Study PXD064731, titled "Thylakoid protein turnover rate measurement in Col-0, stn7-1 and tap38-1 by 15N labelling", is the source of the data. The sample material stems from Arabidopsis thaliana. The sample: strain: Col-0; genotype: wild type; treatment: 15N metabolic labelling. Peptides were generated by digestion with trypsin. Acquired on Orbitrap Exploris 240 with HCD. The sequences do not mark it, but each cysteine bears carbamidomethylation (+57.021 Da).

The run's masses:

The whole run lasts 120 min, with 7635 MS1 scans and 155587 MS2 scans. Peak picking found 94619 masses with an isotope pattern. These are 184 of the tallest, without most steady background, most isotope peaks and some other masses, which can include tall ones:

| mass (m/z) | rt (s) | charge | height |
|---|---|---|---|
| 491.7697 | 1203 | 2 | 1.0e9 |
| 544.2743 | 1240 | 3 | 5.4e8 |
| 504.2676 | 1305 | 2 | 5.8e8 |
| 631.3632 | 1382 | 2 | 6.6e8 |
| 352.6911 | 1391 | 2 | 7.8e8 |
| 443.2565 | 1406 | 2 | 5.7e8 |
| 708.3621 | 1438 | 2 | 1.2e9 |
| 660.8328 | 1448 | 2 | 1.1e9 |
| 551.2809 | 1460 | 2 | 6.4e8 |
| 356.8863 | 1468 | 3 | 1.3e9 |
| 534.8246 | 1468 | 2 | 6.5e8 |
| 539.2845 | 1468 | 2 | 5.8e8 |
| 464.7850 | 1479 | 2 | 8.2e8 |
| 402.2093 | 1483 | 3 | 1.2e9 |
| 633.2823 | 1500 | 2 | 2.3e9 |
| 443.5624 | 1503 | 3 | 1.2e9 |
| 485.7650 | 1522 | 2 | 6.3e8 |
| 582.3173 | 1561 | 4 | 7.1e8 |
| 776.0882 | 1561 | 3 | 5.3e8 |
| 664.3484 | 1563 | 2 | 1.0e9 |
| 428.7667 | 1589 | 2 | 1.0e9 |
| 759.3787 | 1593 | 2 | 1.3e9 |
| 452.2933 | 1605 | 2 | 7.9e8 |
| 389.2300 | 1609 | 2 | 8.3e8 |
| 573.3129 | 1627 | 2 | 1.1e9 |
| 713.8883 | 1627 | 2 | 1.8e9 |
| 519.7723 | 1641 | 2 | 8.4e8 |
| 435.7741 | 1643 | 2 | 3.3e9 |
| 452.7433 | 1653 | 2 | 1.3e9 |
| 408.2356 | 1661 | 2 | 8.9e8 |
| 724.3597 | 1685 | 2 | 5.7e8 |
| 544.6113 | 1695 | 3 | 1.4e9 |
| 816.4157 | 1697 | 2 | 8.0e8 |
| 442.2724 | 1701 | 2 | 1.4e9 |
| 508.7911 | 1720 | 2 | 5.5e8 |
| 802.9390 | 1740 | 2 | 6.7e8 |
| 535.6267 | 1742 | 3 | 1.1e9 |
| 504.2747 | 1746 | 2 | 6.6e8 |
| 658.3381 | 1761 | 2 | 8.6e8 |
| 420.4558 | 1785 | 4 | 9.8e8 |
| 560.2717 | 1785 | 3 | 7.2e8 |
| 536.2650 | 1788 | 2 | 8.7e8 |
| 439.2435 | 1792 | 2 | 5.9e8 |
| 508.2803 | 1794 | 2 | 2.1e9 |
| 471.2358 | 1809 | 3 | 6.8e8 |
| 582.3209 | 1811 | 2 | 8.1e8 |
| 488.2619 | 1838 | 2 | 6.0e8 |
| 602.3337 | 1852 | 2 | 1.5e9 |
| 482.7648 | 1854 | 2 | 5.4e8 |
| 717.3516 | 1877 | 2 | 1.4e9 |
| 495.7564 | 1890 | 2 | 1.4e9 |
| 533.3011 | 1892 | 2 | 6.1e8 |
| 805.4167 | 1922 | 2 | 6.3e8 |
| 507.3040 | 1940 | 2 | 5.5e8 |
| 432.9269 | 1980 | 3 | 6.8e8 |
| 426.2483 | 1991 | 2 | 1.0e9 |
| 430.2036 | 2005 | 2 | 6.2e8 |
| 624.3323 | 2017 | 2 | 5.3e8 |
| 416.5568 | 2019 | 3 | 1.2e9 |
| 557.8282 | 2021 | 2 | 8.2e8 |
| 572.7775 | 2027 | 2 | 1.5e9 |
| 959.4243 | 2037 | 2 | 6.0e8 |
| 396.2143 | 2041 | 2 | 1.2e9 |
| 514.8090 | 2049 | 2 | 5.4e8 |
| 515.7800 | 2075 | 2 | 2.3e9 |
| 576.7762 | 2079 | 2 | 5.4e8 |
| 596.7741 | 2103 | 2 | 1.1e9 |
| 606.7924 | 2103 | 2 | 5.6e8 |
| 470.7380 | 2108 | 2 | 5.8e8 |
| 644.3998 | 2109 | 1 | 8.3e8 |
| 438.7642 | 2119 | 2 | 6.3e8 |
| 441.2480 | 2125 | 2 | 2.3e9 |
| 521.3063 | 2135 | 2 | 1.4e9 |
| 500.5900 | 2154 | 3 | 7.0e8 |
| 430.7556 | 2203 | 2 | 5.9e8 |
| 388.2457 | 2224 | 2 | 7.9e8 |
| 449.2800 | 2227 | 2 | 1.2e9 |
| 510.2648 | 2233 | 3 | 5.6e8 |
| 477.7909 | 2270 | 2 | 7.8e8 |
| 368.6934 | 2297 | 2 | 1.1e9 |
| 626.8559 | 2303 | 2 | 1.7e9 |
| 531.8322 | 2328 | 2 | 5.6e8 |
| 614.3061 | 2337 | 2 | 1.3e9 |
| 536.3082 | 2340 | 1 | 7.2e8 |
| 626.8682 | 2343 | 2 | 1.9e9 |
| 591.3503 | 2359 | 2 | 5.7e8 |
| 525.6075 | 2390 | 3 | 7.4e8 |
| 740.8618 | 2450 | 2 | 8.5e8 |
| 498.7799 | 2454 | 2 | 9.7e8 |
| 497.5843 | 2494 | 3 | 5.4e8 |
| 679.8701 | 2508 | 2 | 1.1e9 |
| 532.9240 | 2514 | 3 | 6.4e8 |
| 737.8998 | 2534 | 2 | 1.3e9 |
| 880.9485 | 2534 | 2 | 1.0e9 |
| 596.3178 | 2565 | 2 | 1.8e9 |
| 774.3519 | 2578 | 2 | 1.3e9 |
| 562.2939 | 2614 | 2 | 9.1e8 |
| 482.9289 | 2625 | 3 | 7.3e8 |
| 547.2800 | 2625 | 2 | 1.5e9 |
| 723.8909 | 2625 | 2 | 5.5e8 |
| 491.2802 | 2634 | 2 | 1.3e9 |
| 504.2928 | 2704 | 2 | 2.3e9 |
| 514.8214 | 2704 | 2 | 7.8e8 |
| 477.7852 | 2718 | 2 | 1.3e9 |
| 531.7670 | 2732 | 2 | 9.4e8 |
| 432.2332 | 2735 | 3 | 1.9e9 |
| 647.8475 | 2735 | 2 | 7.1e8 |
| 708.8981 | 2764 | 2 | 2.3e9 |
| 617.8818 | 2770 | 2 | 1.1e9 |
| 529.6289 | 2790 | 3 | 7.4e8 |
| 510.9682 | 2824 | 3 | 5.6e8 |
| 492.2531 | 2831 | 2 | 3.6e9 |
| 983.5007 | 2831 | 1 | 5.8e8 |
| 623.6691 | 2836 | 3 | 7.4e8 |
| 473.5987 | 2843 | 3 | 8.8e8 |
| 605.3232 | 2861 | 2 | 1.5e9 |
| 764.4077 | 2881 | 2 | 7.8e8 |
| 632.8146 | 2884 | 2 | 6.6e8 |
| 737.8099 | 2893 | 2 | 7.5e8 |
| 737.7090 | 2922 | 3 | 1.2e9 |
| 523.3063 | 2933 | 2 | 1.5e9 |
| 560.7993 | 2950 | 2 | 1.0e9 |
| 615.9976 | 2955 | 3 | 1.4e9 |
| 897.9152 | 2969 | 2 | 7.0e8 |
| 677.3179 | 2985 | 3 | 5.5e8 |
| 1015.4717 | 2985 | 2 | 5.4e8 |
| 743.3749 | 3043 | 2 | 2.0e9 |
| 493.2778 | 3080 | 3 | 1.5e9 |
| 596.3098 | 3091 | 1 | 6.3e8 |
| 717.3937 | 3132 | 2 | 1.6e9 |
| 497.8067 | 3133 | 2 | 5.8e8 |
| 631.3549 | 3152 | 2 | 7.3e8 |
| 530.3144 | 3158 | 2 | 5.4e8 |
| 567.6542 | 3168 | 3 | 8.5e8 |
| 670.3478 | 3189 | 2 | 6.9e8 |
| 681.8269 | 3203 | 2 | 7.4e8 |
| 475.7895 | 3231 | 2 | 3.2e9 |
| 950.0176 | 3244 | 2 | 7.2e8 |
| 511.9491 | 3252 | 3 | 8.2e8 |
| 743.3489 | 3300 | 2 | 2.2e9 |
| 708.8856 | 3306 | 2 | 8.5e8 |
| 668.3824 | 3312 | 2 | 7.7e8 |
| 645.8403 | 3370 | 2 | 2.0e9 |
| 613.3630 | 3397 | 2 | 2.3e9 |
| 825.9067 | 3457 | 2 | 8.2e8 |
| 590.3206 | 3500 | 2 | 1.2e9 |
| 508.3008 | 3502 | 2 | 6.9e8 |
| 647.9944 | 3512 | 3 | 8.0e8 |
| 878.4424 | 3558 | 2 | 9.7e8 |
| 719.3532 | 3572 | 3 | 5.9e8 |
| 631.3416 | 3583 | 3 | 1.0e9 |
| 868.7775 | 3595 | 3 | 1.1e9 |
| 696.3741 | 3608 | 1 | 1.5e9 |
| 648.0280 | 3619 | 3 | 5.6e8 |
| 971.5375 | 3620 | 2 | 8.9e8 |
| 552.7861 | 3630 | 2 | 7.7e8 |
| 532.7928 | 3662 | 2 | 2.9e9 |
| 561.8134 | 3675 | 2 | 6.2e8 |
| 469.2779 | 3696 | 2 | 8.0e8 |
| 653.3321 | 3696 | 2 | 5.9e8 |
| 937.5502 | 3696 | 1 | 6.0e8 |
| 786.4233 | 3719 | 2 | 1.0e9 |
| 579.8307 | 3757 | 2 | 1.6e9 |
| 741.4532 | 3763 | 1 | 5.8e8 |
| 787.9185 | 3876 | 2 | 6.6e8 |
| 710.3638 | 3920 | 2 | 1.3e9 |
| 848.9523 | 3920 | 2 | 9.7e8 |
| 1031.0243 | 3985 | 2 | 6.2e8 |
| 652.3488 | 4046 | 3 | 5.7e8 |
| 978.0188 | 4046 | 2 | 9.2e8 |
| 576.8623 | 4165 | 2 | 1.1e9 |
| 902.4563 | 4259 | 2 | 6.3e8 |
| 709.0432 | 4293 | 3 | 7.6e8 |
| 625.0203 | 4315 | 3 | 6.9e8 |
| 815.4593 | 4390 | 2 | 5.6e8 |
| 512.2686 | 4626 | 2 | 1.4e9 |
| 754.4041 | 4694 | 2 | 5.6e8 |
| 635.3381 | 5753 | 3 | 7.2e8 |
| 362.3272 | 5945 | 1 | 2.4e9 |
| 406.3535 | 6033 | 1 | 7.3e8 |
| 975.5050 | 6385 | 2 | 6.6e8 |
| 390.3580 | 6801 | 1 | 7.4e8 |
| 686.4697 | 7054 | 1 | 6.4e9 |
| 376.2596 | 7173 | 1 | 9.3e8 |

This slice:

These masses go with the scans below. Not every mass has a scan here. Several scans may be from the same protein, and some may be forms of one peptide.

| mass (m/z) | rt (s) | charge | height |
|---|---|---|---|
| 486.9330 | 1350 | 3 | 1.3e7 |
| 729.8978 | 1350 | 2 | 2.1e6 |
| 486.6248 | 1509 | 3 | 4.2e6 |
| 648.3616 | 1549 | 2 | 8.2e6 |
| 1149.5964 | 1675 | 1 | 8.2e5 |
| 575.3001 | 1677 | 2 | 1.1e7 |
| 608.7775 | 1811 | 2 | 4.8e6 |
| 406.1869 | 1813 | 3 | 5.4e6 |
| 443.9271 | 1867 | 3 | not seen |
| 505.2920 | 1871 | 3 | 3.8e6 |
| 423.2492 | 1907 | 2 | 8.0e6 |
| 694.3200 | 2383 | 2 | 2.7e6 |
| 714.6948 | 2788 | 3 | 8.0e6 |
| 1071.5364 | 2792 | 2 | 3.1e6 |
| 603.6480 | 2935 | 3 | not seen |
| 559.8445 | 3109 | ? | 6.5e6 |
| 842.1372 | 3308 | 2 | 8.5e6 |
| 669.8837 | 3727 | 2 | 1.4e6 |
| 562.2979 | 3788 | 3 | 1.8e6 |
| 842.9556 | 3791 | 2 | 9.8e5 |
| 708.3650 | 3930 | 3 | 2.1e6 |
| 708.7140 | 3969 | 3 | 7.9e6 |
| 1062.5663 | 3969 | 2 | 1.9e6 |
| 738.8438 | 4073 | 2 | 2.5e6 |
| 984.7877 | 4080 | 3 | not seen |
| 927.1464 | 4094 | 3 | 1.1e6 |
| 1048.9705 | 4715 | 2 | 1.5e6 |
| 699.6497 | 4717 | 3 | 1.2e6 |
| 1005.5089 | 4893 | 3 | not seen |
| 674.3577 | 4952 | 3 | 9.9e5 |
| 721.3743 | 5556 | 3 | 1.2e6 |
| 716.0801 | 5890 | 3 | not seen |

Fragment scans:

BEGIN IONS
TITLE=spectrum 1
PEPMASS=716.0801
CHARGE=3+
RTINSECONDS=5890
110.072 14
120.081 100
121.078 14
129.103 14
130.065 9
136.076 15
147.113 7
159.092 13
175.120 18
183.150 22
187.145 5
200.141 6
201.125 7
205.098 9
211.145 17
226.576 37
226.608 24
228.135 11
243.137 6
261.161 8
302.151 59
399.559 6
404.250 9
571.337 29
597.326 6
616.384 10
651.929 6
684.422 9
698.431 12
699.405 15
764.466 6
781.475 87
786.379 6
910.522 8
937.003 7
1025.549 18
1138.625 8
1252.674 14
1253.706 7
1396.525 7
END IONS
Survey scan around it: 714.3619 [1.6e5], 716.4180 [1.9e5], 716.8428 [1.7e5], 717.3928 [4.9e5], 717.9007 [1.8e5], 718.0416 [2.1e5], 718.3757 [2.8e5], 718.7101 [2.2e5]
Candidate: KFGGLIFFDLNLPLPLWR
Estimated confidence: 99%
Other candidates: none close
Source protein: Fructokinase-like 1, chloroplastic (FLN1, Q9M394)
Ion assignments:
m/z 120.081: immonium F
m/z 781.475: y6
m/z 571.337: y4
m/z 183.150: LP-CO internal
m/z 175.120: y1
m/z 1025.549: b9
m/z 211.145: LP internal
m/z 1252.674: b11
m/z 159.092: immonium W
m/z 228.135: LN internal
m/z 616.384: b6
m/z 684.422: y5
m/z 205.098: FG internal
m/z 910.522: b8
m/z 261.161: IF internal
m/z 1138.625: b10
m/z 200.141: LN-CO internal

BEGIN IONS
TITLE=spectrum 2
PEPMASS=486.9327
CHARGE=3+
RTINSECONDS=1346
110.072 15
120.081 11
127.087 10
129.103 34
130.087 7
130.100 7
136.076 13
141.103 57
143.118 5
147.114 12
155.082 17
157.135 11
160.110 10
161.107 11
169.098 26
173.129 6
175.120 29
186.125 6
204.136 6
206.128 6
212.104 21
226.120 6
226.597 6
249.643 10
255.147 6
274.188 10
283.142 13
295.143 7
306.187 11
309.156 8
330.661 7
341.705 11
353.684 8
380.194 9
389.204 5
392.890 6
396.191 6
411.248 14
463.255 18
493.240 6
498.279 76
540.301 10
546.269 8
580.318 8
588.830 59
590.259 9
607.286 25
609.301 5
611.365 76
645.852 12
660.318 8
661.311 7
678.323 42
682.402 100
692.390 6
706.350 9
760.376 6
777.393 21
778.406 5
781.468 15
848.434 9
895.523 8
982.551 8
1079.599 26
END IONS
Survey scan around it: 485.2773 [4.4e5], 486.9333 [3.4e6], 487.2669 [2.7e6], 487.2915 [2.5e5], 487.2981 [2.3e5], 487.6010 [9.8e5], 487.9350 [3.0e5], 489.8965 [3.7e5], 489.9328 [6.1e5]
Candidate: APGGPPSNVAISHVR
Estimated confidence: 95%
Other candidates: none close
Source protein: Fructokinase-like 1, chloroplastic (FLN1, Q9M394)
Ion assignments:
m/z 682.402: y6
m/z 611.365: y5
m/z 498.279: y4
m/z 588.830: y11 2+
m/z 141.103: a2
m/z 678.323: b8
m/z 175.120: y1
m/z 169.098: b2
m/z 1079.599: y10
m/z 777.393: b9
m/z 212.104: PGG internal
m/z 463.255: y14 3+
m/z 155.082: PG internal
m/z 781.468: y7
m/z 110.072: immonium H
m/z 411.248: y3
m/z 283.142: b4
m/z 645.852: y13 2+
m/z 306.187: y5 2+
m/z 341.705: y6 2+
m/z 127.087: PG-CO internal
m/z 249.643: y4 2+
m/z 540.301: y10 2+
m/z 274.188: y2
m/z 848.434: b10
m/z 380.194: b5
m/z 309.156: PGGP internal
m/z 546.269: b7-H2O
m/z 580.318: y11-NH3 2+
m/z 982.551: y9
m/z 660.318: b8-H2O
m/z 895.523: y8
m/z 226.120: b3
m/z 255.147: a4
m/z 493.240: PGGPPS internal
m/z 206.128: y3 2+
m/z 396.191: PPSN internal

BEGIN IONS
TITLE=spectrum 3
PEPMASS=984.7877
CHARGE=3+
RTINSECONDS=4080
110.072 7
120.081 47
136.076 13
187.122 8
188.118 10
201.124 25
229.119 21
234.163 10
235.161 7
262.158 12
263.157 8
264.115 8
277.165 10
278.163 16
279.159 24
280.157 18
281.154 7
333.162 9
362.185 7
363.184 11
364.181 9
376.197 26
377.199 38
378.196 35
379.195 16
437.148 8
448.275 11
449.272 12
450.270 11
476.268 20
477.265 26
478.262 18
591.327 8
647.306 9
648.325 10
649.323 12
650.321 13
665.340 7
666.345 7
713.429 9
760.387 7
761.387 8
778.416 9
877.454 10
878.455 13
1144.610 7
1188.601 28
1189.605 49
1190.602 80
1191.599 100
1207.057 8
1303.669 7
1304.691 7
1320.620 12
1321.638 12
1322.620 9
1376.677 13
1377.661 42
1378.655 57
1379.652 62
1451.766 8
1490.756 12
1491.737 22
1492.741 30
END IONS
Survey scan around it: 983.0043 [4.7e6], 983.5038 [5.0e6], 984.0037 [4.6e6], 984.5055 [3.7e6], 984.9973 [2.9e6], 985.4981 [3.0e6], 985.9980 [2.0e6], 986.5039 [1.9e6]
Candidate: DLFYGYDTLMENVSDPSHIDFAHHK via the M+1 peak
Estimated confidence: 40%
Other candidates: none close
Source protein: Large ribosomal subunit protein bL9c (AT9943_LOCUS12757, A0A7G2EQ94), if the peptide is right
Ion assignments:
m/z 1189.605: y10 isotope
m/z 120.081: immonium F
m/z 1188.601: y10
m/z 201.124: a2
m/z 229.119: b2
m/z 136.076: immonium Y
m/z 1207.057: y21 2+
m/z 110.072: immonium H

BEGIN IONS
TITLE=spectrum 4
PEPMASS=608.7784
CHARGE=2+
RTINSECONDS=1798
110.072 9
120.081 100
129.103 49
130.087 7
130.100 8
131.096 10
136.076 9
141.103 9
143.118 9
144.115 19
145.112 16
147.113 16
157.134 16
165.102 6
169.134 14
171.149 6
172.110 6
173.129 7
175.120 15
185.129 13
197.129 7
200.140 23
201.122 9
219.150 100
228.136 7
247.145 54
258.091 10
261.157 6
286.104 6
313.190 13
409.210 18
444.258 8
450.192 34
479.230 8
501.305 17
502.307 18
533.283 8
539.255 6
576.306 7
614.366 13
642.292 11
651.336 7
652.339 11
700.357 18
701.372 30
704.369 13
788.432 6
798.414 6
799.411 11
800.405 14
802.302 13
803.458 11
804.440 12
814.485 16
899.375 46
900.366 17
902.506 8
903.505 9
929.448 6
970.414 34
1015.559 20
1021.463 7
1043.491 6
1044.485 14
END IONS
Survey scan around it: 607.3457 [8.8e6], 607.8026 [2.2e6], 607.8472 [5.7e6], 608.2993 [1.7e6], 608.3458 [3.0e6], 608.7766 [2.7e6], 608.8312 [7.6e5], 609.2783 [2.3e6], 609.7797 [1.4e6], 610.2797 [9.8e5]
Candidate: FVAPCYSMNK
Estimated confidence: 99%
Other candidates: none close
Source protein: Large ribosomal subunit protein bL9c (AT9943_LOCUS12757, A0A7G2EQ94)
Ion assignments:
m/z 120.081: immonium F
m/z 219.150: a2
m/z 247.145: b2
m/z 129.103: y1-H2O
m/z 899.375: y7
m/z 450.192: y7 2+
m/z 970.414: y8
m/z 147.113: y1
m/z 642.292: y5
m/z 258.091: PC internal
m/z 136.076: immonium Y
m/z 479.230: y4
m/z 130.087: y1-NH3
m/z 261.157: y2

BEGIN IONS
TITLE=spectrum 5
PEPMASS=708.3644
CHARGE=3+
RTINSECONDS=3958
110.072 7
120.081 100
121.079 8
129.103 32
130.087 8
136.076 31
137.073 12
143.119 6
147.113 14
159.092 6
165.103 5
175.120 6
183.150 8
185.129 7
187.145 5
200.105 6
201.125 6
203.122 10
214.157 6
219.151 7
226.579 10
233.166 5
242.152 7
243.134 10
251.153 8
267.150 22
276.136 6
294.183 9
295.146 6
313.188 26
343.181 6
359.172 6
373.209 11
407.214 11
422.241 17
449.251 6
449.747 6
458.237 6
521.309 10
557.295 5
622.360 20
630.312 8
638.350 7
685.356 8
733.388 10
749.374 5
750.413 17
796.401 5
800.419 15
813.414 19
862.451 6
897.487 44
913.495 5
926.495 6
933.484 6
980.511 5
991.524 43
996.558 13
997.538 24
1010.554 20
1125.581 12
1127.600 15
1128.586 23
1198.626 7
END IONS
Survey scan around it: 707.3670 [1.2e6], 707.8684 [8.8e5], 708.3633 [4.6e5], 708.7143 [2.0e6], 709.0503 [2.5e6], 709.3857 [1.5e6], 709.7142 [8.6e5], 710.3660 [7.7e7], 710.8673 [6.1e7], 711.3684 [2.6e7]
Candidate: no reliable match

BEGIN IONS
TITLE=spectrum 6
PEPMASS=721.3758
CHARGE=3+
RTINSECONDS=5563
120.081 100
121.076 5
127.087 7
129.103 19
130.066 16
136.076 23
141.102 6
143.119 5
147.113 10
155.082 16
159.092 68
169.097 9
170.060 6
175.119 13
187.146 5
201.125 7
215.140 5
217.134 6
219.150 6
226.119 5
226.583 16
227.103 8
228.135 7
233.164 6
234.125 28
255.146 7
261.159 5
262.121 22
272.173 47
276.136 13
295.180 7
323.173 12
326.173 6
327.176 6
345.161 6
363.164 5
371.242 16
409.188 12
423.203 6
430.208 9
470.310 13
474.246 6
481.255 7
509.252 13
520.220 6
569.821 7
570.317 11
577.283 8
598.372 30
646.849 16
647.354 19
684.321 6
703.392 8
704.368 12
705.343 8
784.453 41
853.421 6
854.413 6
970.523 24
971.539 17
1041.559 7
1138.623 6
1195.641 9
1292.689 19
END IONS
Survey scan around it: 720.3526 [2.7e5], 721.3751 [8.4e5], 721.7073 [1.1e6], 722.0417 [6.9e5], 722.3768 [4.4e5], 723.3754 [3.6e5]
Candidate: NFFQFSVPGPAWWQVVPR
Estimated confidence: 99%
Other candidates: none close
Source protein: Large ribosomal subunit protein bL9c (AT9943_LOCUS12757, A0A7G2EQ94)
Ion assignments:
m/z 120.081: immonium F
m/z 159.092: immonium W
m/z 272.173: y2
m/z 784.453: y6
m/z 598.372: y5
m/z 234.125: a2
m/z 970.523: y7
m/z 262.121: b2
m/z 647.354: y11 2+ isotope
m/z 1292.689: y11
m/z 371.242: y3
m/z 646.849: y11 2+
m/z 155.082: PG internal
m/z 276.136: FQ internal
m/z 175.119: y1
m/z 470.310: y4
m/z 509.252: PGPAW internal
m/z 323.173: PGPA internal
m/z 409.188: b3
m/z 169.097: PA internal
m/z 1195.641: y10
m/z 1041.559: y8
m/z 228.135: QV internal
m/z 255.146: y2-NH3
m/z 127.087: PG-CO internal
m/z 569.821: y9 2+
m/z 141.102: PA-CO internal
m/z 1138.623: y9
m/z 684.321: b5
m/z 423.203: FFQ internal
m/z 520.220: b4-NH3
m/z 226.119: GPA internal

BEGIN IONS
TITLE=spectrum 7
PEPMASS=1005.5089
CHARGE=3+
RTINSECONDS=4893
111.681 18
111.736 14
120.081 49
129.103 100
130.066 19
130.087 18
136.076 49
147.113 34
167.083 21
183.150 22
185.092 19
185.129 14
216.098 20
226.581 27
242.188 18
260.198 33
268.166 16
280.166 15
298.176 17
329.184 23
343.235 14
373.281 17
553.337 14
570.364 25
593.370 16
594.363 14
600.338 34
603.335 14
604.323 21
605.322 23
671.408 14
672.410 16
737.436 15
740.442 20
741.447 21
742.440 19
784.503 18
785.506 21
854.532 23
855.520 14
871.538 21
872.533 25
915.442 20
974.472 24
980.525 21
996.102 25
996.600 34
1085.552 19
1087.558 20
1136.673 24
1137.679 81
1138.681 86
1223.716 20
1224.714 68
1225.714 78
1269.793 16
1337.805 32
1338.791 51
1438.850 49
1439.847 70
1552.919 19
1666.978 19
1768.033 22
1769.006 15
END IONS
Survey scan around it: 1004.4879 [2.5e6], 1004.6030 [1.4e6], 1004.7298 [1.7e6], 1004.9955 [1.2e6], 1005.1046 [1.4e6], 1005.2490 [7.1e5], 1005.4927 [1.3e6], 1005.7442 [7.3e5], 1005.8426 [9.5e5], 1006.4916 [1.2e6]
Candidate: IFHFNSEVLTSPTMQSTLFTAIQWSK via the M+1 peak
Estimated confidence: 35%
Other candidates: IFHFNSEVLTSPTMQ(deam)STLFTAIQWSK, 15%
Source protein: Fructokinase-like 1, chloroplastic (FLN1, Q9M394), if the peptide is right
Ion assignments, assuming the first:
m/z 129.103: y1-H2O
m/z 120.081: immonium F
m/z 147.113: y1
m/z 974.472: b8
m/z 980.525: y8
m/z 1087.558: b9
m/z 130.087: y1-NH3

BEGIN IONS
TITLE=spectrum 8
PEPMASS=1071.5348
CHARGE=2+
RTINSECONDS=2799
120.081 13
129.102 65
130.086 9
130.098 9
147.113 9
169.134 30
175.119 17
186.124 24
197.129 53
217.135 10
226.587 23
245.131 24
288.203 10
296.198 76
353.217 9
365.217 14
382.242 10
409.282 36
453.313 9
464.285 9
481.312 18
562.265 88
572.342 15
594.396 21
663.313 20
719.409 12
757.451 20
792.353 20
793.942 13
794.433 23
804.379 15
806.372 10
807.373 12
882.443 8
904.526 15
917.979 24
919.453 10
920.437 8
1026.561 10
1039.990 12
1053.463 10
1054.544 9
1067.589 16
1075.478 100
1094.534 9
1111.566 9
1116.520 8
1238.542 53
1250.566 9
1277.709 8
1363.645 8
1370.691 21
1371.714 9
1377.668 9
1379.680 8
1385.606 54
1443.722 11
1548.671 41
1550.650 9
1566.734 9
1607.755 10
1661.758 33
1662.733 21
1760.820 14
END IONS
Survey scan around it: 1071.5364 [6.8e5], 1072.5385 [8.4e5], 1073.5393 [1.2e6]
Candidate: GKPVVLYFYPADETPGCTK
Estimated confidence: 99%
Other candidates: none close
Source protein: Peroxiredoxin Q, chloroplastic (PRXQ, Q9LU86)
Ion assignments:
m/z 1075.478: y10
m/z 562.265: y5
m/z 296.198: PVV internal
m/z 129.102: y1-H2O
m/z 1385.606: y12
m/z 197.129: PV internal
m/z 1238.542: y11
m/z 1548.671: y13
m/z 409.282: PVVL internal
m/z 1661.758: y14
m/z 169.134: PV-CO internal
m/z 186.124: b2
m/z 594.396: b6
m/z 792.353: y7
m/z 757.451: b7
m/z 663.313: y6
m/z 481.312: b5
m/z 1067.589: b9
m/z 572.342: PVVLY internal
m/z 904.526: b8
m/z 365.217: b4-NH3
m/z 1760.820: y15
m/z 120.081: immonium F
m/z 719.409: PVVLYF internal
m/z 382.242: b4
m/z 147.113: y1
m/z 464.285: b5-NH3
m/z 130.086: y1-NH3

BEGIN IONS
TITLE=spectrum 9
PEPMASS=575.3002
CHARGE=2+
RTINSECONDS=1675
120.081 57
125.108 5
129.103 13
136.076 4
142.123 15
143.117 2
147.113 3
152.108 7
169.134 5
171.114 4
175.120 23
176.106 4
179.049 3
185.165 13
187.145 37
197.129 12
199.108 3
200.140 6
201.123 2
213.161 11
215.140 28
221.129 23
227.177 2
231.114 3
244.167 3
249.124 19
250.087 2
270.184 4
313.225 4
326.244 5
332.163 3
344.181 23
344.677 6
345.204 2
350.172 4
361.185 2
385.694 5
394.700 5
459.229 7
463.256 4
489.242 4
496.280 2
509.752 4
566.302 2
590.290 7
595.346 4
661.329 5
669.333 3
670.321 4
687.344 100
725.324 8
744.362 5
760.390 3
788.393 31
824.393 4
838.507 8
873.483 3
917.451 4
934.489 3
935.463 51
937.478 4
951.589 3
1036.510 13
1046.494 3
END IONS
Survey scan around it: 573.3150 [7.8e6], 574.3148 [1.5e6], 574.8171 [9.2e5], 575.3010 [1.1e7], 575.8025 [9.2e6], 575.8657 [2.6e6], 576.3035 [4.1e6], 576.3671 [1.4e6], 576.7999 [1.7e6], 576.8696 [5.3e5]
Candidate: LTFTPTQADR
Estimated confidence: 99%
Other candidates: none close
Source protein: Large ribosomal subunit protein bL9c (AT9943_LOCUS12757, A0A7G2EQ94)
Ion assignments:
m/z 687.344: y6
m/z 120.081: immonium F
m/z 935.463: y8
m/z 187.145: a2
m/z 788.393: y7
m/z 215.140: b2
m/z 175.120: y1
m/z 221.129: TF-CO internal
m/z 249.124: TF internal
m/z 1036.510: y9
m/z 197.129: b2-H2O
m/z 590.290: y5
m/z 459.229: y8-H2O 2+
m/z 385.694: y7-H2O 2+
m/z 394.700: y7 2+
m/z 917.451: y8-H2O
m/z 463.256: b4
m/z 509.752: y9-H2O 2+
m/z 171.114: TP-CO internal
m/z 350.172: TFT internal
m/z 670.321: y6-NH3
m/z 489.242: y4
m/z 669.333: y6-H2O
m/z 199.108: TP internal
m/z 332.163: TFT-H2O internal
m/z 231.114: TF-H2O internal
m/z 361.185: y3

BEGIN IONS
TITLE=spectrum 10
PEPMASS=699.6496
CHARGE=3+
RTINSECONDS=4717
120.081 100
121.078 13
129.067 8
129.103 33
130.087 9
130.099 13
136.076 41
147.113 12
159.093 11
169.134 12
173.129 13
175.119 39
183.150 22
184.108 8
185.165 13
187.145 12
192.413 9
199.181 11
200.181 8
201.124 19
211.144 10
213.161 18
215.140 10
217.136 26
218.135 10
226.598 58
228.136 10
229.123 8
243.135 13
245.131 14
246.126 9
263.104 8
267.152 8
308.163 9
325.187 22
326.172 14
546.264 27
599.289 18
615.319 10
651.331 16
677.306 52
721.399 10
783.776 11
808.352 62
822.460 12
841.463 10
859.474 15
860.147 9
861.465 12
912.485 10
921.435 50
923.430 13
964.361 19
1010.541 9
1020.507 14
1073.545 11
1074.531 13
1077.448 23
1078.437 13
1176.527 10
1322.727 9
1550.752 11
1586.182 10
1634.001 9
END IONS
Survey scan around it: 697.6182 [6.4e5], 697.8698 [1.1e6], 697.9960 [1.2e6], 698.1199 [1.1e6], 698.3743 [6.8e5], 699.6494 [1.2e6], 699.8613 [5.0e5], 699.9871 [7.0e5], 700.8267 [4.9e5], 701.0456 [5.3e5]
Candidate: VGEDDFGDELVLMMNQER
Estimated confidence: 90%
Other candidates: none close
Source protein: Fructokinase-like 1, chloroplastic (FLN1, Q9M394)
Ion assignments:
m/z 120.081: immonium F
m/z 808.352: y6
m/z 677.306: y5
m/z 921.435: y7
m/z 175.119: y1
m/z 129.103: a2
m/z 546.264: y4
m/z 1077.448: b10
m/z 964.361: b9
m/z 1020.507: y8
m/z 1176.527: b11

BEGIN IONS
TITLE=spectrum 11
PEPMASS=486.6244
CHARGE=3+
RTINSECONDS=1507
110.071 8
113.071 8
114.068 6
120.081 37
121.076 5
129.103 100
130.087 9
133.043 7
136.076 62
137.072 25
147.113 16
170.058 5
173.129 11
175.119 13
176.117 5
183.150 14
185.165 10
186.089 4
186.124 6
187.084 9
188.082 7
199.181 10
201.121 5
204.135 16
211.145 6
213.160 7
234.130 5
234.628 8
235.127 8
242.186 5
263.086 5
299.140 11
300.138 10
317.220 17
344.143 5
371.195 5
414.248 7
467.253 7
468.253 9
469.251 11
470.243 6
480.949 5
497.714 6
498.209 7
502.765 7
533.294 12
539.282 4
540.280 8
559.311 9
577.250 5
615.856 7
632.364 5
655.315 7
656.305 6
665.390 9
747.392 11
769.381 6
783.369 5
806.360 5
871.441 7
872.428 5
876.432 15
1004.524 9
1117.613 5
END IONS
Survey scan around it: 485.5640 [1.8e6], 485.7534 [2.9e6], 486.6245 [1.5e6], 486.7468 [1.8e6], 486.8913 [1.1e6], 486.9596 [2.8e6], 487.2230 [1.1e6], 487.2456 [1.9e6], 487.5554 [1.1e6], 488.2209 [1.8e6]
Candidate: KVILKEDVTDLGK
Estimated confidence: 99%
Other candidates: none close
Source protein: Large ribosomal subunit protein bL9c (AT9943_LOCUS12757, A0A7G2EQ94)
Ion assignments:
m/z 129.103: y1-H2O
m/z 317.220: y3
m/z 204.135: y2
m/z 147.113: y1
m/z 876.432: y8
m/z 533.294: y5
m/z 747.392: y7
m/z 665.390: y12 2+
m/z 130.087: y1-NH3
m/z 559.311: y10 2+
m/z 1004.524: y9
m/z 615.856: y11 2+
m/z 502.765: y9 2+
m/z 211.145: b2-NH3
m/z 186.124: y2-H2O
m/z 480.949: precursor-NH3 3+
m/z 1117.613: y10
m/z 632.364: y6

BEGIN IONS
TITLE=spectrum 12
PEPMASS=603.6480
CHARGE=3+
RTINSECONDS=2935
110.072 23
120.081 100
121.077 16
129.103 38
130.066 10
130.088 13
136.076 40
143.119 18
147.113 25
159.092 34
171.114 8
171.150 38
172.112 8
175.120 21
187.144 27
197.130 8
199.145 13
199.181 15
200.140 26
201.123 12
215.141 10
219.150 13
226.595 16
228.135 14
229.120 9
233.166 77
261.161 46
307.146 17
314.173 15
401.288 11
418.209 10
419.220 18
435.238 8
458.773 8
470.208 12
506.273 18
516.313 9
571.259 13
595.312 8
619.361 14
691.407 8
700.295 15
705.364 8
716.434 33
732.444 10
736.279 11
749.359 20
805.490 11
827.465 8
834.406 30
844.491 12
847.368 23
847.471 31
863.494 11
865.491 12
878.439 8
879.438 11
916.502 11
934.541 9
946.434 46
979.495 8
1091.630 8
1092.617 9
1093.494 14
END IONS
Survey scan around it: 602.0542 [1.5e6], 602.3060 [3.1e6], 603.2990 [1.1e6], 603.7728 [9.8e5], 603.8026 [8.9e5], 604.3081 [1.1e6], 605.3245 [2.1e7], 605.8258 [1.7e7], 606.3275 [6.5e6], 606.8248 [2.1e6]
Candidate: SGYKPTAEMQLSDLLR
Estimated confidence: 90%
Other candidates: none close
Source protein: Uncharacterized protein (At4g33110, A0A654FV30)
Ion assignments:
m/z 136.076: immonium Y
m/z 716.434: y6
m/z 834.406: b8
m/z 175.120: y1
m/z 1093.494: b10
m/z 844.491: y7
m/z 401.288: y3
m/z 418.209: b4-H2O
m/z 516.313: y4
m/z 827.465: y7-NH3
m/z 705.364: b7
Probable second peptide in the scan: LFVFETYCK (2+), giving y1 147.113, b2 261.161, y2 307.146, y3 470.208, y4 571.259, y5 700.295, y6 847.368, y7 946.434

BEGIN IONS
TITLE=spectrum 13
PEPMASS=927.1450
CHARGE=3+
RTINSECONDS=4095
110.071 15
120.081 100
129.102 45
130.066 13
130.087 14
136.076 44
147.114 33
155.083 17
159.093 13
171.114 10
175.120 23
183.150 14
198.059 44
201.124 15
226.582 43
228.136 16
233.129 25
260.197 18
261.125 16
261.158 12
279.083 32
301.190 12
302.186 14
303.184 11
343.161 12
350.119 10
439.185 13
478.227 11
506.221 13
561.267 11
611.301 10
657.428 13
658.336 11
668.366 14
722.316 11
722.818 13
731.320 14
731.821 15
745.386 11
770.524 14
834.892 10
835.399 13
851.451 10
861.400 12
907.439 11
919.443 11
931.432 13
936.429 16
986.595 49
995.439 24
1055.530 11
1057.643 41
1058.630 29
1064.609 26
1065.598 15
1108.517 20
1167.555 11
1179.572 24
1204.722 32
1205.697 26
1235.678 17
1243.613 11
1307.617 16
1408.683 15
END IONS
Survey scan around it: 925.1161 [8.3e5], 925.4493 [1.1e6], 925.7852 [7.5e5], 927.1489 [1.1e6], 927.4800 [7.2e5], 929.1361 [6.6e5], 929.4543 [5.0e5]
Candidate: MM(ox)AETVKEPPEDSLFASELNLAVLK via the M+1 peak
Estimated confidence: 60%
Other candidates: M(ox)MAETVKEPPEDSLFASELNLAVLK via the M+1 peak, 30%
Source protein: Fructokinase-like 1, chloroplastic (FLN1, Q9M394)
Ion assignments, assuming the first:
m/z 120.081: immonium F
m/z 986.595: y9
m/z 129.102: y1-H2O
m/z 1057.643: y10
m/z 147.114: y1
m/z 279.083: b2
m/z 1204.722: y11
m/z 260.197: y2
m/z 936.429: b8
m/z 1307.617: b24-H2O 2+
m/z 731.821: b13 2+ isotope
m/z 770.524: y7
m/z 731.320: b13 2+
m/z 130.087: y1-NH3
m/z 439.185: PPED internal
m/z 657.428: y6
m/z 722.818: b13-NH3 2+
m/z 931.432: b17-H2O 2+
m/z 861.400: b15 2+
m/z 722.316: b13-H2O 2+
m/z 350.119: b3

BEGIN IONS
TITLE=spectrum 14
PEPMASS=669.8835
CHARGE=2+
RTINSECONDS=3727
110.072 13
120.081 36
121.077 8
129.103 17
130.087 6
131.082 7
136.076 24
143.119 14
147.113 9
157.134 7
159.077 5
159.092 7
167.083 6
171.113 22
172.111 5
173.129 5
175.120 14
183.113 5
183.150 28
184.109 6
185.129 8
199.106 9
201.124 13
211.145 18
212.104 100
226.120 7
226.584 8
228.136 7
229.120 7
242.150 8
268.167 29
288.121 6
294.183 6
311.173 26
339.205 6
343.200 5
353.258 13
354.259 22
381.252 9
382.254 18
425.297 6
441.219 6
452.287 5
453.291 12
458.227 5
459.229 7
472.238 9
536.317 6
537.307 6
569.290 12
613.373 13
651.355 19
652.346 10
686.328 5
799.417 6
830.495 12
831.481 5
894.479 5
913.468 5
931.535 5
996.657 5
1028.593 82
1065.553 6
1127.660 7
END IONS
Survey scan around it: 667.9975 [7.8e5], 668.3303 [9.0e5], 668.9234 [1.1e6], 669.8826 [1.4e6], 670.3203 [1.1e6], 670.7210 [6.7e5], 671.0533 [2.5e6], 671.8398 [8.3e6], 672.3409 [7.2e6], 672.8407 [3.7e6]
Candidate: PNVPTPFQLLGR
Estimated confidence: 85%
Other candidates: none close
Source protein: Large ribosomal subunit protein bL9c (AT9943_LOCUS12757, A0A7G2EQ94)
Ion assignments:
m/z 212.104: b2
m/z 1028.593: y9
m/z 120.081: immonium F
m/z 311.173: b3
m/z 175.120: y1
m/z 830.495: y7
m/z 1127.660: y10
m/z 184.109: a2
m/z 931.535: y8

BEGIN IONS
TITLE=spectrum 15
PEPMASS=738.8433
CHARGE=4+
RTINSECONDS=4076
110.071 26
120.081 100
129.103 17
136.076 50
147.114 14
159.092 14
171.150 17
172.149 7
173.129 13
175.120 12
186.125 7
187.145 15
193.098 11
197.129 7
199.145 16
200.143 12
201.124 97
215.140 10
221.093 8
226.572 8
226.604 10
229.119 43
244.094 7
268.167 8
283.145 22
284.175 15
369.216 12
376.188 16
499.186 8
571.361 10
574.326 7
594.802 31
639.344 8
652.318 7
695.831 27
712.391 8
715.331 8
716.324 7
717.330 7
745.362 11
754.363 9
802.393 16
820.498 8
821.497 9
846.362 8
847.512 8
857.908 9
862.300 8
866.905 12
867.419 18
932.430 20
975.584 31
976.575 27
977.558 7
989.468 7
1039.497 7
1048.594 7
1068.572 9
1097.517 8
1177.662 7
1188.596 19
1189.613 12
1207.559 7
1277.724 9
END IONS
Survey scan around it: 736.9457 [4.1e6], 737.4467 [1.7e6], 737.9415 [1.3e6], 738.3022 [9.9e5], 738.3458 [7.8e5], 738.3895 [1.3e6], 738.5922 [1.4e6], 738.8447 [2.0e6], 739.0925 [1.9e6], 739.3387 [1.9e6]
Candidate: DLFYGYDTLMENVSDPSHIDFAHHK via the M+1 peak
Estimated confidence: 99%
Other candidates: none close
Source protein: Large ribosomal subunit protein bL9c (AT9943_LOCUS12757, A0A7G2EQ94)
Ion assignments:
m/z 120.081: immonium F
m/z 201.124: a2
m/z 136.076: immonium Y
m/z 229.119: b2
m/z 594.802: y10 2+
m/z 695.831: y12 2+
m/z 110.071: immonium H
m/z 932.430: y16 2+
m/z 1188.596: y10
m/z 129.103: y1-H2O
m/z 376.188: b3
m/z 802.393: y14 2+
m/z 284.175: y2
m/z 187.145: TL-CO internal
m/z 147.114: y1
m/z 866.905: y15 2+
m/z 745.362: y13 2+
m/z 193.098: YG-CO internal
m/z 215.140: TL internal
m/z 754.363: y6
m/z 857.908: y15-H2O 2+
m/z 221.093: YG internal
m/z 639.344: y5
m/z 499.186: YGYD internal
m/z 652.318: y11 2+
m/z 197.129: TL-H2O internal
m/z 244.094: EN internal
m/z 1039.497: y18 2+

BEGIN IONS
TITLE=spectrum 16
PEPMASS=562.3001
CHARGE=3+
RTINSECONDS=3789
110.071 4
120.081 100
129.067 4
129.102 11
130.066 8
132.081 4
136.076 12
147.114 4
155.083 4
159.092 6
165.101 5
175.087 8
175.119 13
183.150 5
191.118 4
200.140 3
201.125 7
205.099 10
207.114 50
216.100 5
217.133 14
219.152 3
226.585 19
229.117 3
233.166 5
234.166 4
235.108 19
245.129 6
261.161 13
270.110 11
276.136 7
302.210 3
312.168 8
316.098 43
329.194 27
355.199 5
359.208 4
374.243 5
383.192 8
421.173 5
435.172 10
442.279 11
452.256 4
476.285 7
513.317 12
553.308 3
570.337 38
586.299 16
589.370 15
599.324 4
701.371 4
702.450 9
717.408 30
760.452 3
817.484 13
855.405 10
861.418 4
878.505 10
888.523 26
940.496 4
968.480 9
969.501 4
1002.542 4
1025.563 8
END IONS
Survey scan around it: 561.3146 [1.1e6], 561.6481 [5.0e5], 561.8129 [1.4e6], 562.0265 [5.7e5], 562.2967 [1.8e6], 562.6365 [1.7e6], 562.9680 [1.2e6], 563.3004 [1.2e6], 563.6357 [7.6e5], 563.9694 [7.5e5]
Candidate: KDWGVPGDLFGALPGR
Estimated confidence: 99%
Other candidates: none close
Source protein: Peroxiredoxin Q, chloroplastic (PRXQ, Q9LU86)
Ion assignments:
m/z 120.081: immonium F
m/z 570.337: y6
m/z 717.408: y7
m/z 329.194: y3
m/z 586.299: b5
m/z 175.119: y1
m/z 261.161: LF internal
m/z 513.317: y5
m/z 270.110: PGD internal
m/z 442.279: y4
m/z 855.405: b8
m/z 205.099: FG internal
m/z 968.480: b9
m/z 383.192: PGDL internal
m/z 312.168: y3-NH3
m/z 201.125: DL-CO internal
m/z 276.136: FGA internal
m/z 159.092: immonium W
m/z 233.166: LF-CO internal
m/z 165.101: y3 2+
m/z 155.083: PG internal
m/z 129.067: GA internal
m/z 1002.542: y10
m/z 359.208: y7 2+
m/z 940.496: a9
m/z 229.117: DL internal
m/z 553.308: y6-NH3
Probable second peptide in the scan: SFADIITSIR (2+), giving b2 235.108, b4 421.173, y4 476.285, y5 589.370, y6 702.450, y7 817.484, y8 888.523

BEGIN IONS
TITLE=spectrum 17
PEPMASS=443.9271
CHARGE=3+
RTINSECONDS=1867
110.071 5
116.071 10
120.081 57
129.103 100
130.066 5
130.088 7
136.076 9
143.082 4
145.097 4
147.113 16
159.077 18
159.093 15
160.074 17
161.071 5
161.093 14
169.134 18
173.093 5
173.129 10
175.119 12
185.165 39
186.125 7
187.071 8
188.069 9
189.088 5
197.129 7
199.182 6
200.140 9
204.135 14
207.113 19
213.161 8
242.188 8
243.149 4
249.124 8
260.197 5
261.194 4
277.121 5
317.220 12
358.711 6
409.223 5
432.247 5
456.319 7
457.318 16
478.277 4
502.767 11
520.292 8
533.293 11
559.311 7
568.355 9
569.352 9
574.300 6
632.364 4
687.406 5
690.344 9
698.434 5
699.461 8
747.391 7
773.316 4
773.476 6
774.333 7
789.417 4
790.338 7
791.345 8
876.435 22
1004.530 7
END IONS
Relative to scan 11, the neutral mass is about 128.09 Da lighter. The peaks in common include that scan's y3, y5, y6, y7, y8, y9, y9 2+ and y10 2+.
Candidate: VILKEDVTDLGK
Estimated confidence: 99%
Other candidates: none close
Source protein: Large ribosomal subunit protein bL9c (AT9943_LOCUS12757, A0A7G2EQ94)
Ion assignments:
m/z 129.103: y1-H2O
m/z 185.165: a2
m/z 876.435: y8
m/z 147.113: y1
m/z 204.135: y2
m/z 317.220: y3
m/z 502.767: y9 2+
m/z 533.293: y5
m/z 213.161: b2
m/z 186.125: y2-H2O
m/z 559.311: y10 2+
m/z 1004.530: y9
m/z 130.088: y1-NH3
m/z 747.391: y7
m/z 432.247: y4
m/z 632.364: y6

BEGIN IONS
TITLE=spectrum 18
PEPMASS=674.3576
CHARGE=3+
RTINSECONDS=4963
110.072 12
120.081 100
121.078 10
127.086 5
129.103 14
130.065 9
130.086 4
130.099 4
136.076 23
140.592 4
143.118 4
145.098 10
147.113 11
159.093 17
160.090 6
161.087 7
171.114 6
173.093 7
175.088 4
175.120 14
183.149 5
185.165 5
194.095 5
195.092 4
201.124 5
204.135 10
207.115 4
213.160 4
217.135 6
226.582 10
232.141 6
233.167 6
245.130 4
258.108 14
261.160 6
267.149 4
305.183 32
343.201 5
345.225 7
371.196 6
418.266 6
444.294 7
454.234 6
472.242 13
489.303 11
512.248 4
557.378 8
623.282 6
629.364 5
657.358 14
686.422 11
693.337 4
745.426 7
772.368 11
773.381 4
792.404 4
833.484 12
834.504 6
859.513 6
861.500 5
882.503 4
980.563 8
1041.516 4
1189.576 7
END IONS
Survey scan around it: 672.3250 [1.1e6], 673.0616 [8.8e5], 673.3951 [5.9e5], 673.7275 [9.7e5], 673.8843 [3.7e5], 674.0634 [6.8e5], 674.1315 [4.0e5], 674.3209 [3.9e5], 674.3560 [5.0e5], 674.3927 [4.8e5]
Candidate: TQHYELPTAFFELVLGR
Estimated confidence: 99%
Other candidates: none close
Source protein: Uncharacterized protein (At4g33110, A0A654FV30)
Ion assignments:
m/z 120.081: immonium F
m/z 136.076: immonium Y
m/z 175.120: y1
m/z 833.484: y7
m/z 110.072: immonium H
m/z 772.368: b6
m/z 686.422: y6
m/z 557.378: y5
m/z 980.563: y8
m/z 444.294: y4
m/z 345.225: y3
m/z 232.141: y2
m/z 512.248: b9-H2O 2+
m/z 175.088: b3-H2O 2+

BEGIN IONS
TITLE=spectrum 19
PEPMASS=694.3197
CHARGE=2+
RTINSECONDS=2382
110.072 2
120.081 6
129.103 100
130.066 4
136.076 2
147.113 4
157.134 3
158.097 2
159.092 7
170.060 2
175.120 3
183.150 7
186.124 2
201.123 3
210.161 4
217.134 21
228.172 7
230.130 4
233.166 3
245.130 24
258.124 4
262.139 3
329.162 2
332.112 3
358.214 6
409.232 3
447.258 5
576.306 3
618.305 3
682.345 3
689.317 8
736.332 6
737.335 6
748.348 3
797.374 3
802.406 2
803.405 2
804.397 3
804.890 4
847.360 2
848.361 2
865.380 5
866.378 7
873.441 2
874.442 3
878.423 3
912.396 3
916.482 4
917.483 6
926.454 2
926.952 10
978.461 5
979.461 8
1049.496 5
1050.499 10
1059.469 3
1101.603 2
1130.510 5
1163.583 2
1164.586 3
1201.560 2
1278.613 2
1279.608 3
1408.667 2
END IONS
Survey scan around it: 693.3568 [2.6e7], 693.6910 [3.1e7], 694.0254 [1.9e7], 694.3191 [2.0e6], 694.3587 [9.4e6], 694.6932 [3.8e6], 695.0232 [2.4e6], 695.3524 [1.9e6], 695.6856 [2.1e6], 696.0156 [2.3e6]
Candidate: WAAFDDLCPHR
Estimated confidence: 90%
Other candidates: none close
Source protein: Large ribosomal subunit protein bL9c (AT9943_LOCUS12757, A0A7G2EQ94)
Ion assignments:
m/z 159.092: immonium W
m/z 120.081: immonium F
m/z 1130.510: y9
m/z 258.124: b2
m/z 230.130: a2
m/z 1059.469: y8
m/z 175.120: y1
m/z 912.396: y7
m/z 682.345: y5
m/z 409.232: y3
m/z 797.374: y6
m/z 110.072: immonium H
m/z 329.162: b3
Probable second peptide in the scan: KVPFISEDIALECEGKDK (3+), giving y1 147.113, b2 228.172, y2 262.139, y4 447.258, y6 736.332, y7 865.380, b8 916.482, y8 978.461, y9 1049.496

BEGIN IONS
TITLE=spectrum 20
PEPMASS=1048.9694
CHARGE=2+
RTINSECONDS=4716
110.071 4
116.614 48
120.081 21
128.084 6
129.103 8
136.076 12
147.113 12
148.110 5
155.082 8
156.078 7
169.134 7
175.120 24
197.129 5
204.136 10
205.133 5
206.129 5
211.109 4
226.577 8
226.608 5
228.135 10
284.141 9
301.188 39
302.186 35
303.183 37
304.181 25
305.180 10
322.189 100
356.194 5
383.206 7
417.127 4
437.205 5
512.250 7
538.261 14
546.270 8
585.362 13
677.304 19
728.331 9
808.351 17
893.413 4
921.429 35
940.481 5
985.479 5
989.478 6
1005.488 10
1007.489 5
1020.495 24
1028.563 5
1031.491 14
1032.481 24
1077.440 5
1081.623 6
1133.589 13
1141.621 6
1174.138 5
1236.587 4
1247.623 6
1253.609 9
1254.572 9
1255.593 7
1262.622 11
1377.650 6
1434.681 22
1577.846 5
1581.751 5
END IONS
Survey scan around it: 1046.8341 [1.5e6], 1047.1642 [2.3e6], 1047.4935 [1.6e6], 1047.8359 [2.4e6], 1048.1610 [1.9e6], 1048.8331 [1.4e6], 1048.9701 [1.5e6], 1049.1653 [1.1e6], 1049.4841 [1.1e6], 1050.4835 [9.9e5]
The same neutral mass as scan 10, in a different charge state and at about the same time. Recurring here: scan 10's b10, y1, y4, y5, y6, y7 and y8.
Candidate: VGEDDFGDELVLMMNQER
Estimated confidence: 99%
Other candidates: none close
Source protein: Fructokinase-like 1, chloroplastic (FLN1, Q9M394)
Ion assignments:
m/z 921.429: y7
m/z 1020.495: y8
m/z 175.120: y1
m/z 1434.681: y12
m/z 120.081: immonium F
m/z 677.304: y5
m/z 808.351: y6
m/z 1133.589: y9
m/z 1262.622: y10
m/z 546.270: y4
m/z 129.103: a2
m/z 1377.650: y11
m/z 1077.440: b10
m/z 1581.751: y13
m/z 417.127: GEDD internal

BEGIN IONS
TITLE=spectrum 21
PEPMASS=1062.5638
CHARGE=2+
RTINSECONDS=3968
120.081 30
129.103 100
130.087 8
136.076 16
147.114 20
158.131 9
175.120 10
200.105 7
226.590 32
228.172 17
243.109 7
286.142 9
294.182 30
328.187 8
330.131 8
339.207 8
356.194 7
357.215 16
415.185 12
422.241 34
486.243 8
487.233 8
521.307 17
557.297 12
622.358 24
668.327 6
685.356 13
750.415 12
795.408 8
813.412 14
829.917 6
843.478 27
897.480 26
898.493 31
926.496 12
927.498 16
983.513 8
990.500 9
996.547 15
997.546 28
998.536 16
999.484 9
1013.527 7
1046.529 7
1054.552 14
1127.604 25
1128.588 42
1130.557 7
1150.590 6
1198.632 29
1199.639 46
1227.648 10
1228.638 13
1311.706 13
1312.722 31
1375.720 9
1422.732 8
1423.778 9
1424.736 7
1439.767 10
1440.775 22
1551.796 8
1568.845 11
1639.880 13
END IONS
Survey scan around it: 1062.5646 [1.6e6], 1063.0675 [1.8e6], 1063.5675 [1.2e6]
Candidate: VKEEAQQLAMVFQTVGAFK
Estimated confidence: 99%
Other candidates: none close
Source protein: Large ribosomal subunit protein bL9c (AT9943_LOCUS12757, A0A7G2EQ94)
Ion assignments:
m/z 129.103: y1-H2O
m/z 1128.588: b10
m/z 422.241: y4
m/z 294.182: y2
m/z 120.081: immonium F
m/z 1198.632: y11
m/z 997.546: b9
m/z 897.480: y8
m/z 1127.604: y10
m/z 622.358: y6
m/z 147.114: y1
m/z 521.307: y5
m/z 228.172: b2
m/z 357.215: b3
m/z 996.547: y9
m/z 813.412: b7
m/z 1311.706: y12
m/z 685.356: b6
m/z 557.297: b5
m/z 926.496: b8
m/z 750.415: y7
m/z 1227.648: b11
m/z 1439.767: y13
m/z 330.131: EEA internal
m/z 795.408: b7-H2O
m/z 339.207: b3-H2O
m/z 1422.732: y13-NH3
m/z 130.087: y1-NH3
m/z 200.105: AQ internal
m/z 668.327: b6-NH3

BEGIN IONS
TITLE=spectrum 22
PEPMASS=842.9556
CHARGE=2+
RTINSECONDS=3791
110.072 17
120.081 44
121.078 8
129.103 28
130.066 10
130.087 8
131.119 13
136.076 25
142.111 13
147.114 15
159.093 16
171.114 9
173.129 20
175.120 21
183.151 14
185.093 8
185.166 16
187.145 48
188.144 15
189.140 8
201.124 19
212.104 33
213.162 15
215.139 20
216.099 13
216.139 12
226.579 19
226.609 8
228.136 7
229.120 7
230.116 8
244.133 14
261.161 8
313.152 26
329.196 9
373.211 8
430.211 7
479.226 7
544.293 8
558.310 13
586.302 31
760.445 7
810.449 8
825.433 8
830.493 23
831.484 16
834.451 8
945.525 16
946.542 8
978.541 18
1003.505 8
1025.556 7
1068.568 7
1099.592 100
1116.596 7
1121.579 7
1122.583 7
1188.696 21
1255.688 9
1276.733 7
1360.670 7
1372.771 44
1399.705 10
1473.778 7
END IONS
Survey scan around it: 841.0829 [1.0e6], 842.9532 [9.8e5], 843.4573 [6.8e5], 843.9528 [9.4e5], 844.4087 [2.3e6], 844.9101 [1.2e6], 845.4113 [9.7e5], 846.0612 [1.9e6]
Same neutral mass as scan 16, in a different charge state and at about the same time. Recurring here: scan 16's b5, y1 and y3.
Candidate: KDWGVPGDLFGALPGR
Estimated confidence: 90%
Other candidates: none close
Source protein: Peroxiredoxin Q, chloroplastic (PRXQ, Q9LU86)
Ion assignments:
m/z 1099.592: y11
m/z 120.081: immonium F
m/z 586.302: b5
m/z 830.493: y8
m/z 175.120: y1
m/z 159.093: immonium W
m/z 945.525: y9
m/z 244.133: b2
m/z 558.310: a5
m/z 216.139: a2
m/z 329.196: y3
m/z 1255.688: y13
m/z 430.211: b3

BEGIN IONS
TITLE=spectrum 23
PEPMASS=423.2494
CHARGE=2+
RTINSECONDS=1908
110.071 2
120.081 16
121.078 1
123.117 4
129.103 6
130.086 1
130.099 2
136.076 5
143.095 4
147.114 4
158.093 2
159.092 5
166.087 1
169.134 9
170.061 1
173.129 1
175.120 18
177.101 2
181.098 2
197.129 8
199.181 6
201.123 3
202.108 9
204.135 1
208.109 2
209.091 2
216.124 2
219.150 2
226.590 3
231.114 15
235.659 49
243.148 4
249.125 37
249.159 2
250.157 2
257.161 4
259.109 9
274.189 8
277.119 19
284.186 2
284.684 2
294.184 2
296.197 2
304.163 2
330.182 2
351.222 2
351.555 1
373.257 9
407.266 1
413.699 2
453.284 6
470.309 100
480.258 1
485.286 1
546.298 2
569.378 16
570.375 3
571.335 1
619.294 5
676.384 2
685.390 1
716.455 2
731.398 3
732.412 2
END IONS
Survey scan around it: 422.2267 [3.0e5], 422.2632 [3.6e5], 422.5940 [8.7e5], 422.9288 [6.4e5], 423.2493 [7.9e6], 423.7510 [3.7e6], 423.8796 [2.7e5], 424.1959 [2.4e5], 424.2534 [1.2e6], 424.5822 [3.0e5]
Candidate: EFVPVVR
Estimated confidence: 99%
Other candidates: none close
Source protein: Fructokinase-like 1, chloroplastic (FLN1, Q9M394)
Ion assignments:
m/z 470.309: y4
m/z 235.659: y4 2+
m/z 249.125: a2
m/z 277.119: b2
m/z 175.120: y1
m/z 120.081: immonium F
m/z 569.378: y5
m/z 169.134: VP-CO internal
m/z 259.109: b2-H2O
m/z 373.257: y3
m/z 197.129: VP internal
m/z 274.189: y2
m/z 453.284: y4-NH3
m/z 257.161: y2-NH3
m/z 296.197: VPV internal
m/z 158.093: y1-NH3
m/z 716.455: y6

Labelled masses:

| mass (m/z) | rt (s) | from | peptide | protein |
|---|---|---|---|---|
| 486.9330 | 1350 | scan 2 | APGGPPSNVAISHVR | FLN1 |
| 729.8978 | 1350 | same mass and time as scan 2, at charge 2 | APGGPPSNVAISHVR | FLN1 |
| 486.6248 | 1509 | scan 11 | KVILKEDVTDLGK | Large ribosomal subunit protein bL9c (A0A7G2EQ94) |
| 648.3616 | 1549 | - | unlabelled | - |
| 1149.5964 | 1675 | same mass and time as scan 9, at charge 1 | LTFTPTQADR | Large ribosomal subunit protein bL9c (A0A7G2EQ94) |
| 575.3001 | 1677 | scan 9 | LTFTPTQADR | Large ribosomal subunit protein bL9c (A0A7G2EQ94) |
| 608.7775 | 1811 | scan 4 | FVAPCYSMNK | Large ribosomal subunit protein bL9c (A0A7G2EQ94) |
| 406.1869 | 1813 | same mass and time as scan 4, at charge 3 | FVAPCYSMNK | Large ribosomal subunit protein bL9c (A0A7G2EQ94) |
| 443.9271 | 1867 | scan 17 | VILKEDVTDLGK | Large ribosomal subunit protein bL9c (A0A7G2EQ94) |
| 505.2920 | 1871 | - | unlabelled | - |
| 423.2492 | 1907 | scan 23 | EFVPVVR | FLN1 |
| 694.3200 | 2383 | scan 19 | WAAFDDLCPHR | Large ribosomal subunit protein bL9c (A0A7G2EQ94) |
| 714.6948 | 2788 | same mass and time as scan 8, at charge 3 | GKPVVLYFYPADETPGCTK | PRXQ |
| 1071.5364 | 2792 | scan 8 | GKPVVLYFYPADETPGCTK | PRXQ |
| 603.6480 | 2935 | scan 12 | SGYKPTAEMQLSDLLR | Uncharacterized protein (A0A654FV30) |
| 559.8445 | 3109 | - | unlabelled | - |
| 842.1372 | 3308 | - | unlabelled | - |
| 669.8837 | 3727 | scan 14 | PNVPTPFQLLGR | Large ribosomal subunit protein bL9c (A0A7G2EQ94) |
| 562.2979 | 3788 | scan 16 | KDWGVPGDLFGALPGR | PRXQ |
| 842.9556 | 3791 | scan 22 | KDWGVPGDLFGALPGR | PRXQ |
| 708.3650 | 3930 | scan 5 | unlabelled | - |
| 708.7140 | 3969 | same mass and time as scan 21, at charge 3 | VKEEAQQLAMVFQTVGAFK | Large ribosomal subunit protein bL9c (A0A7G2EQ94) |
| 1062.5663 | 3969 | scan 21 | VKEEAQQLAMVFQTVGAFK | Large ribosomal subunit protein bL9c (A0A7G2EQ94) |
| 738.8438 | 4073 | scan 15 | DLFYGYDTLMENVSDPSHIDFAHHK via the M+1 peak | Large ribosomal subunit protein bL9c (A0A7G2EQ94) |
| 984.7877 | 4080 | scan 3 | DLFYGYDTLMENVSDPSHIDFAHHK via the M+1 peak (only a guess) | Large ribosomal subunit protein bL9c (A0A7G2EQ94), if the peptide is right |
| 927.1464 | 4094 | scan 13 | MM(ox)AETVKEPPEDSLFASELNLAVLK via the M+1 peak (site uncertain) | FLN1 |
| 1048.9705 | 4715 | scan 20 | VGEDDFGDELVLMMNQER | FLN1 |
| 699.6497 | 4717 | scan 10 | VGEDDFGDELVLMMNQER | FLN1 |
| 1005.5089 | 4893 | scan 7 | IFHFNSEVLTSPTMQSTLFTAIQWSK via the M+1 peak (only a guess) | FLN1, if the peptide is right |
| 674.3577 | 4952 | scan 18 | TQHYELPTAFFELVLGR | Uncharacterized protein (A0A654FV30) |
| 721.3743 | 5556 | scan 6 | NFFQFSVPGPAWWQVVPR | Large ribosomal subunit protein bL9c (A0A7G2EQ94) |
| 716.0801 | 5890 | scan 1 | KFGGLIFFDLNLPLPLWR | FLN1 |

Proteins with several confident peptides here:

- Scans 1, 2, 10, 13, 20 and 23: 5 peptides of Fructokinase-like 1, chloroplastic (FLN1, Q9M394). These scans cover residues 113-119, 146-160, 171-188, 216-240 and 270-287 of its 471 residues. Scan 7 may belong here too.
- Scans 4, 6, 9, 11, 14, 15, 17, 19 and 21: 9 peptides of Large ribosomal subunit protein bL9c (AT9943_LOCUS12757, A0A7G2EQ94). These scans cover residues 406-417, 430-440, 542-566, 603-612, 652-669, 713-722, 875-887 and 934-952 of its 1021 residues. Scan 3 may belong here too.
- Scans 8, 16 and 22: 2 peptides of Peroxiredoxin Q, chloroplastic (PRXQ, Q9LU86). These scans cover residues 95-113 and 166-181 of its 216 residues.
- Scans 12 and 18: 2 peptides of Uncharacterized protein (At4g33110, A0A654FV30). These scans cover residues 44-59 and 78-94 of its 355 residues.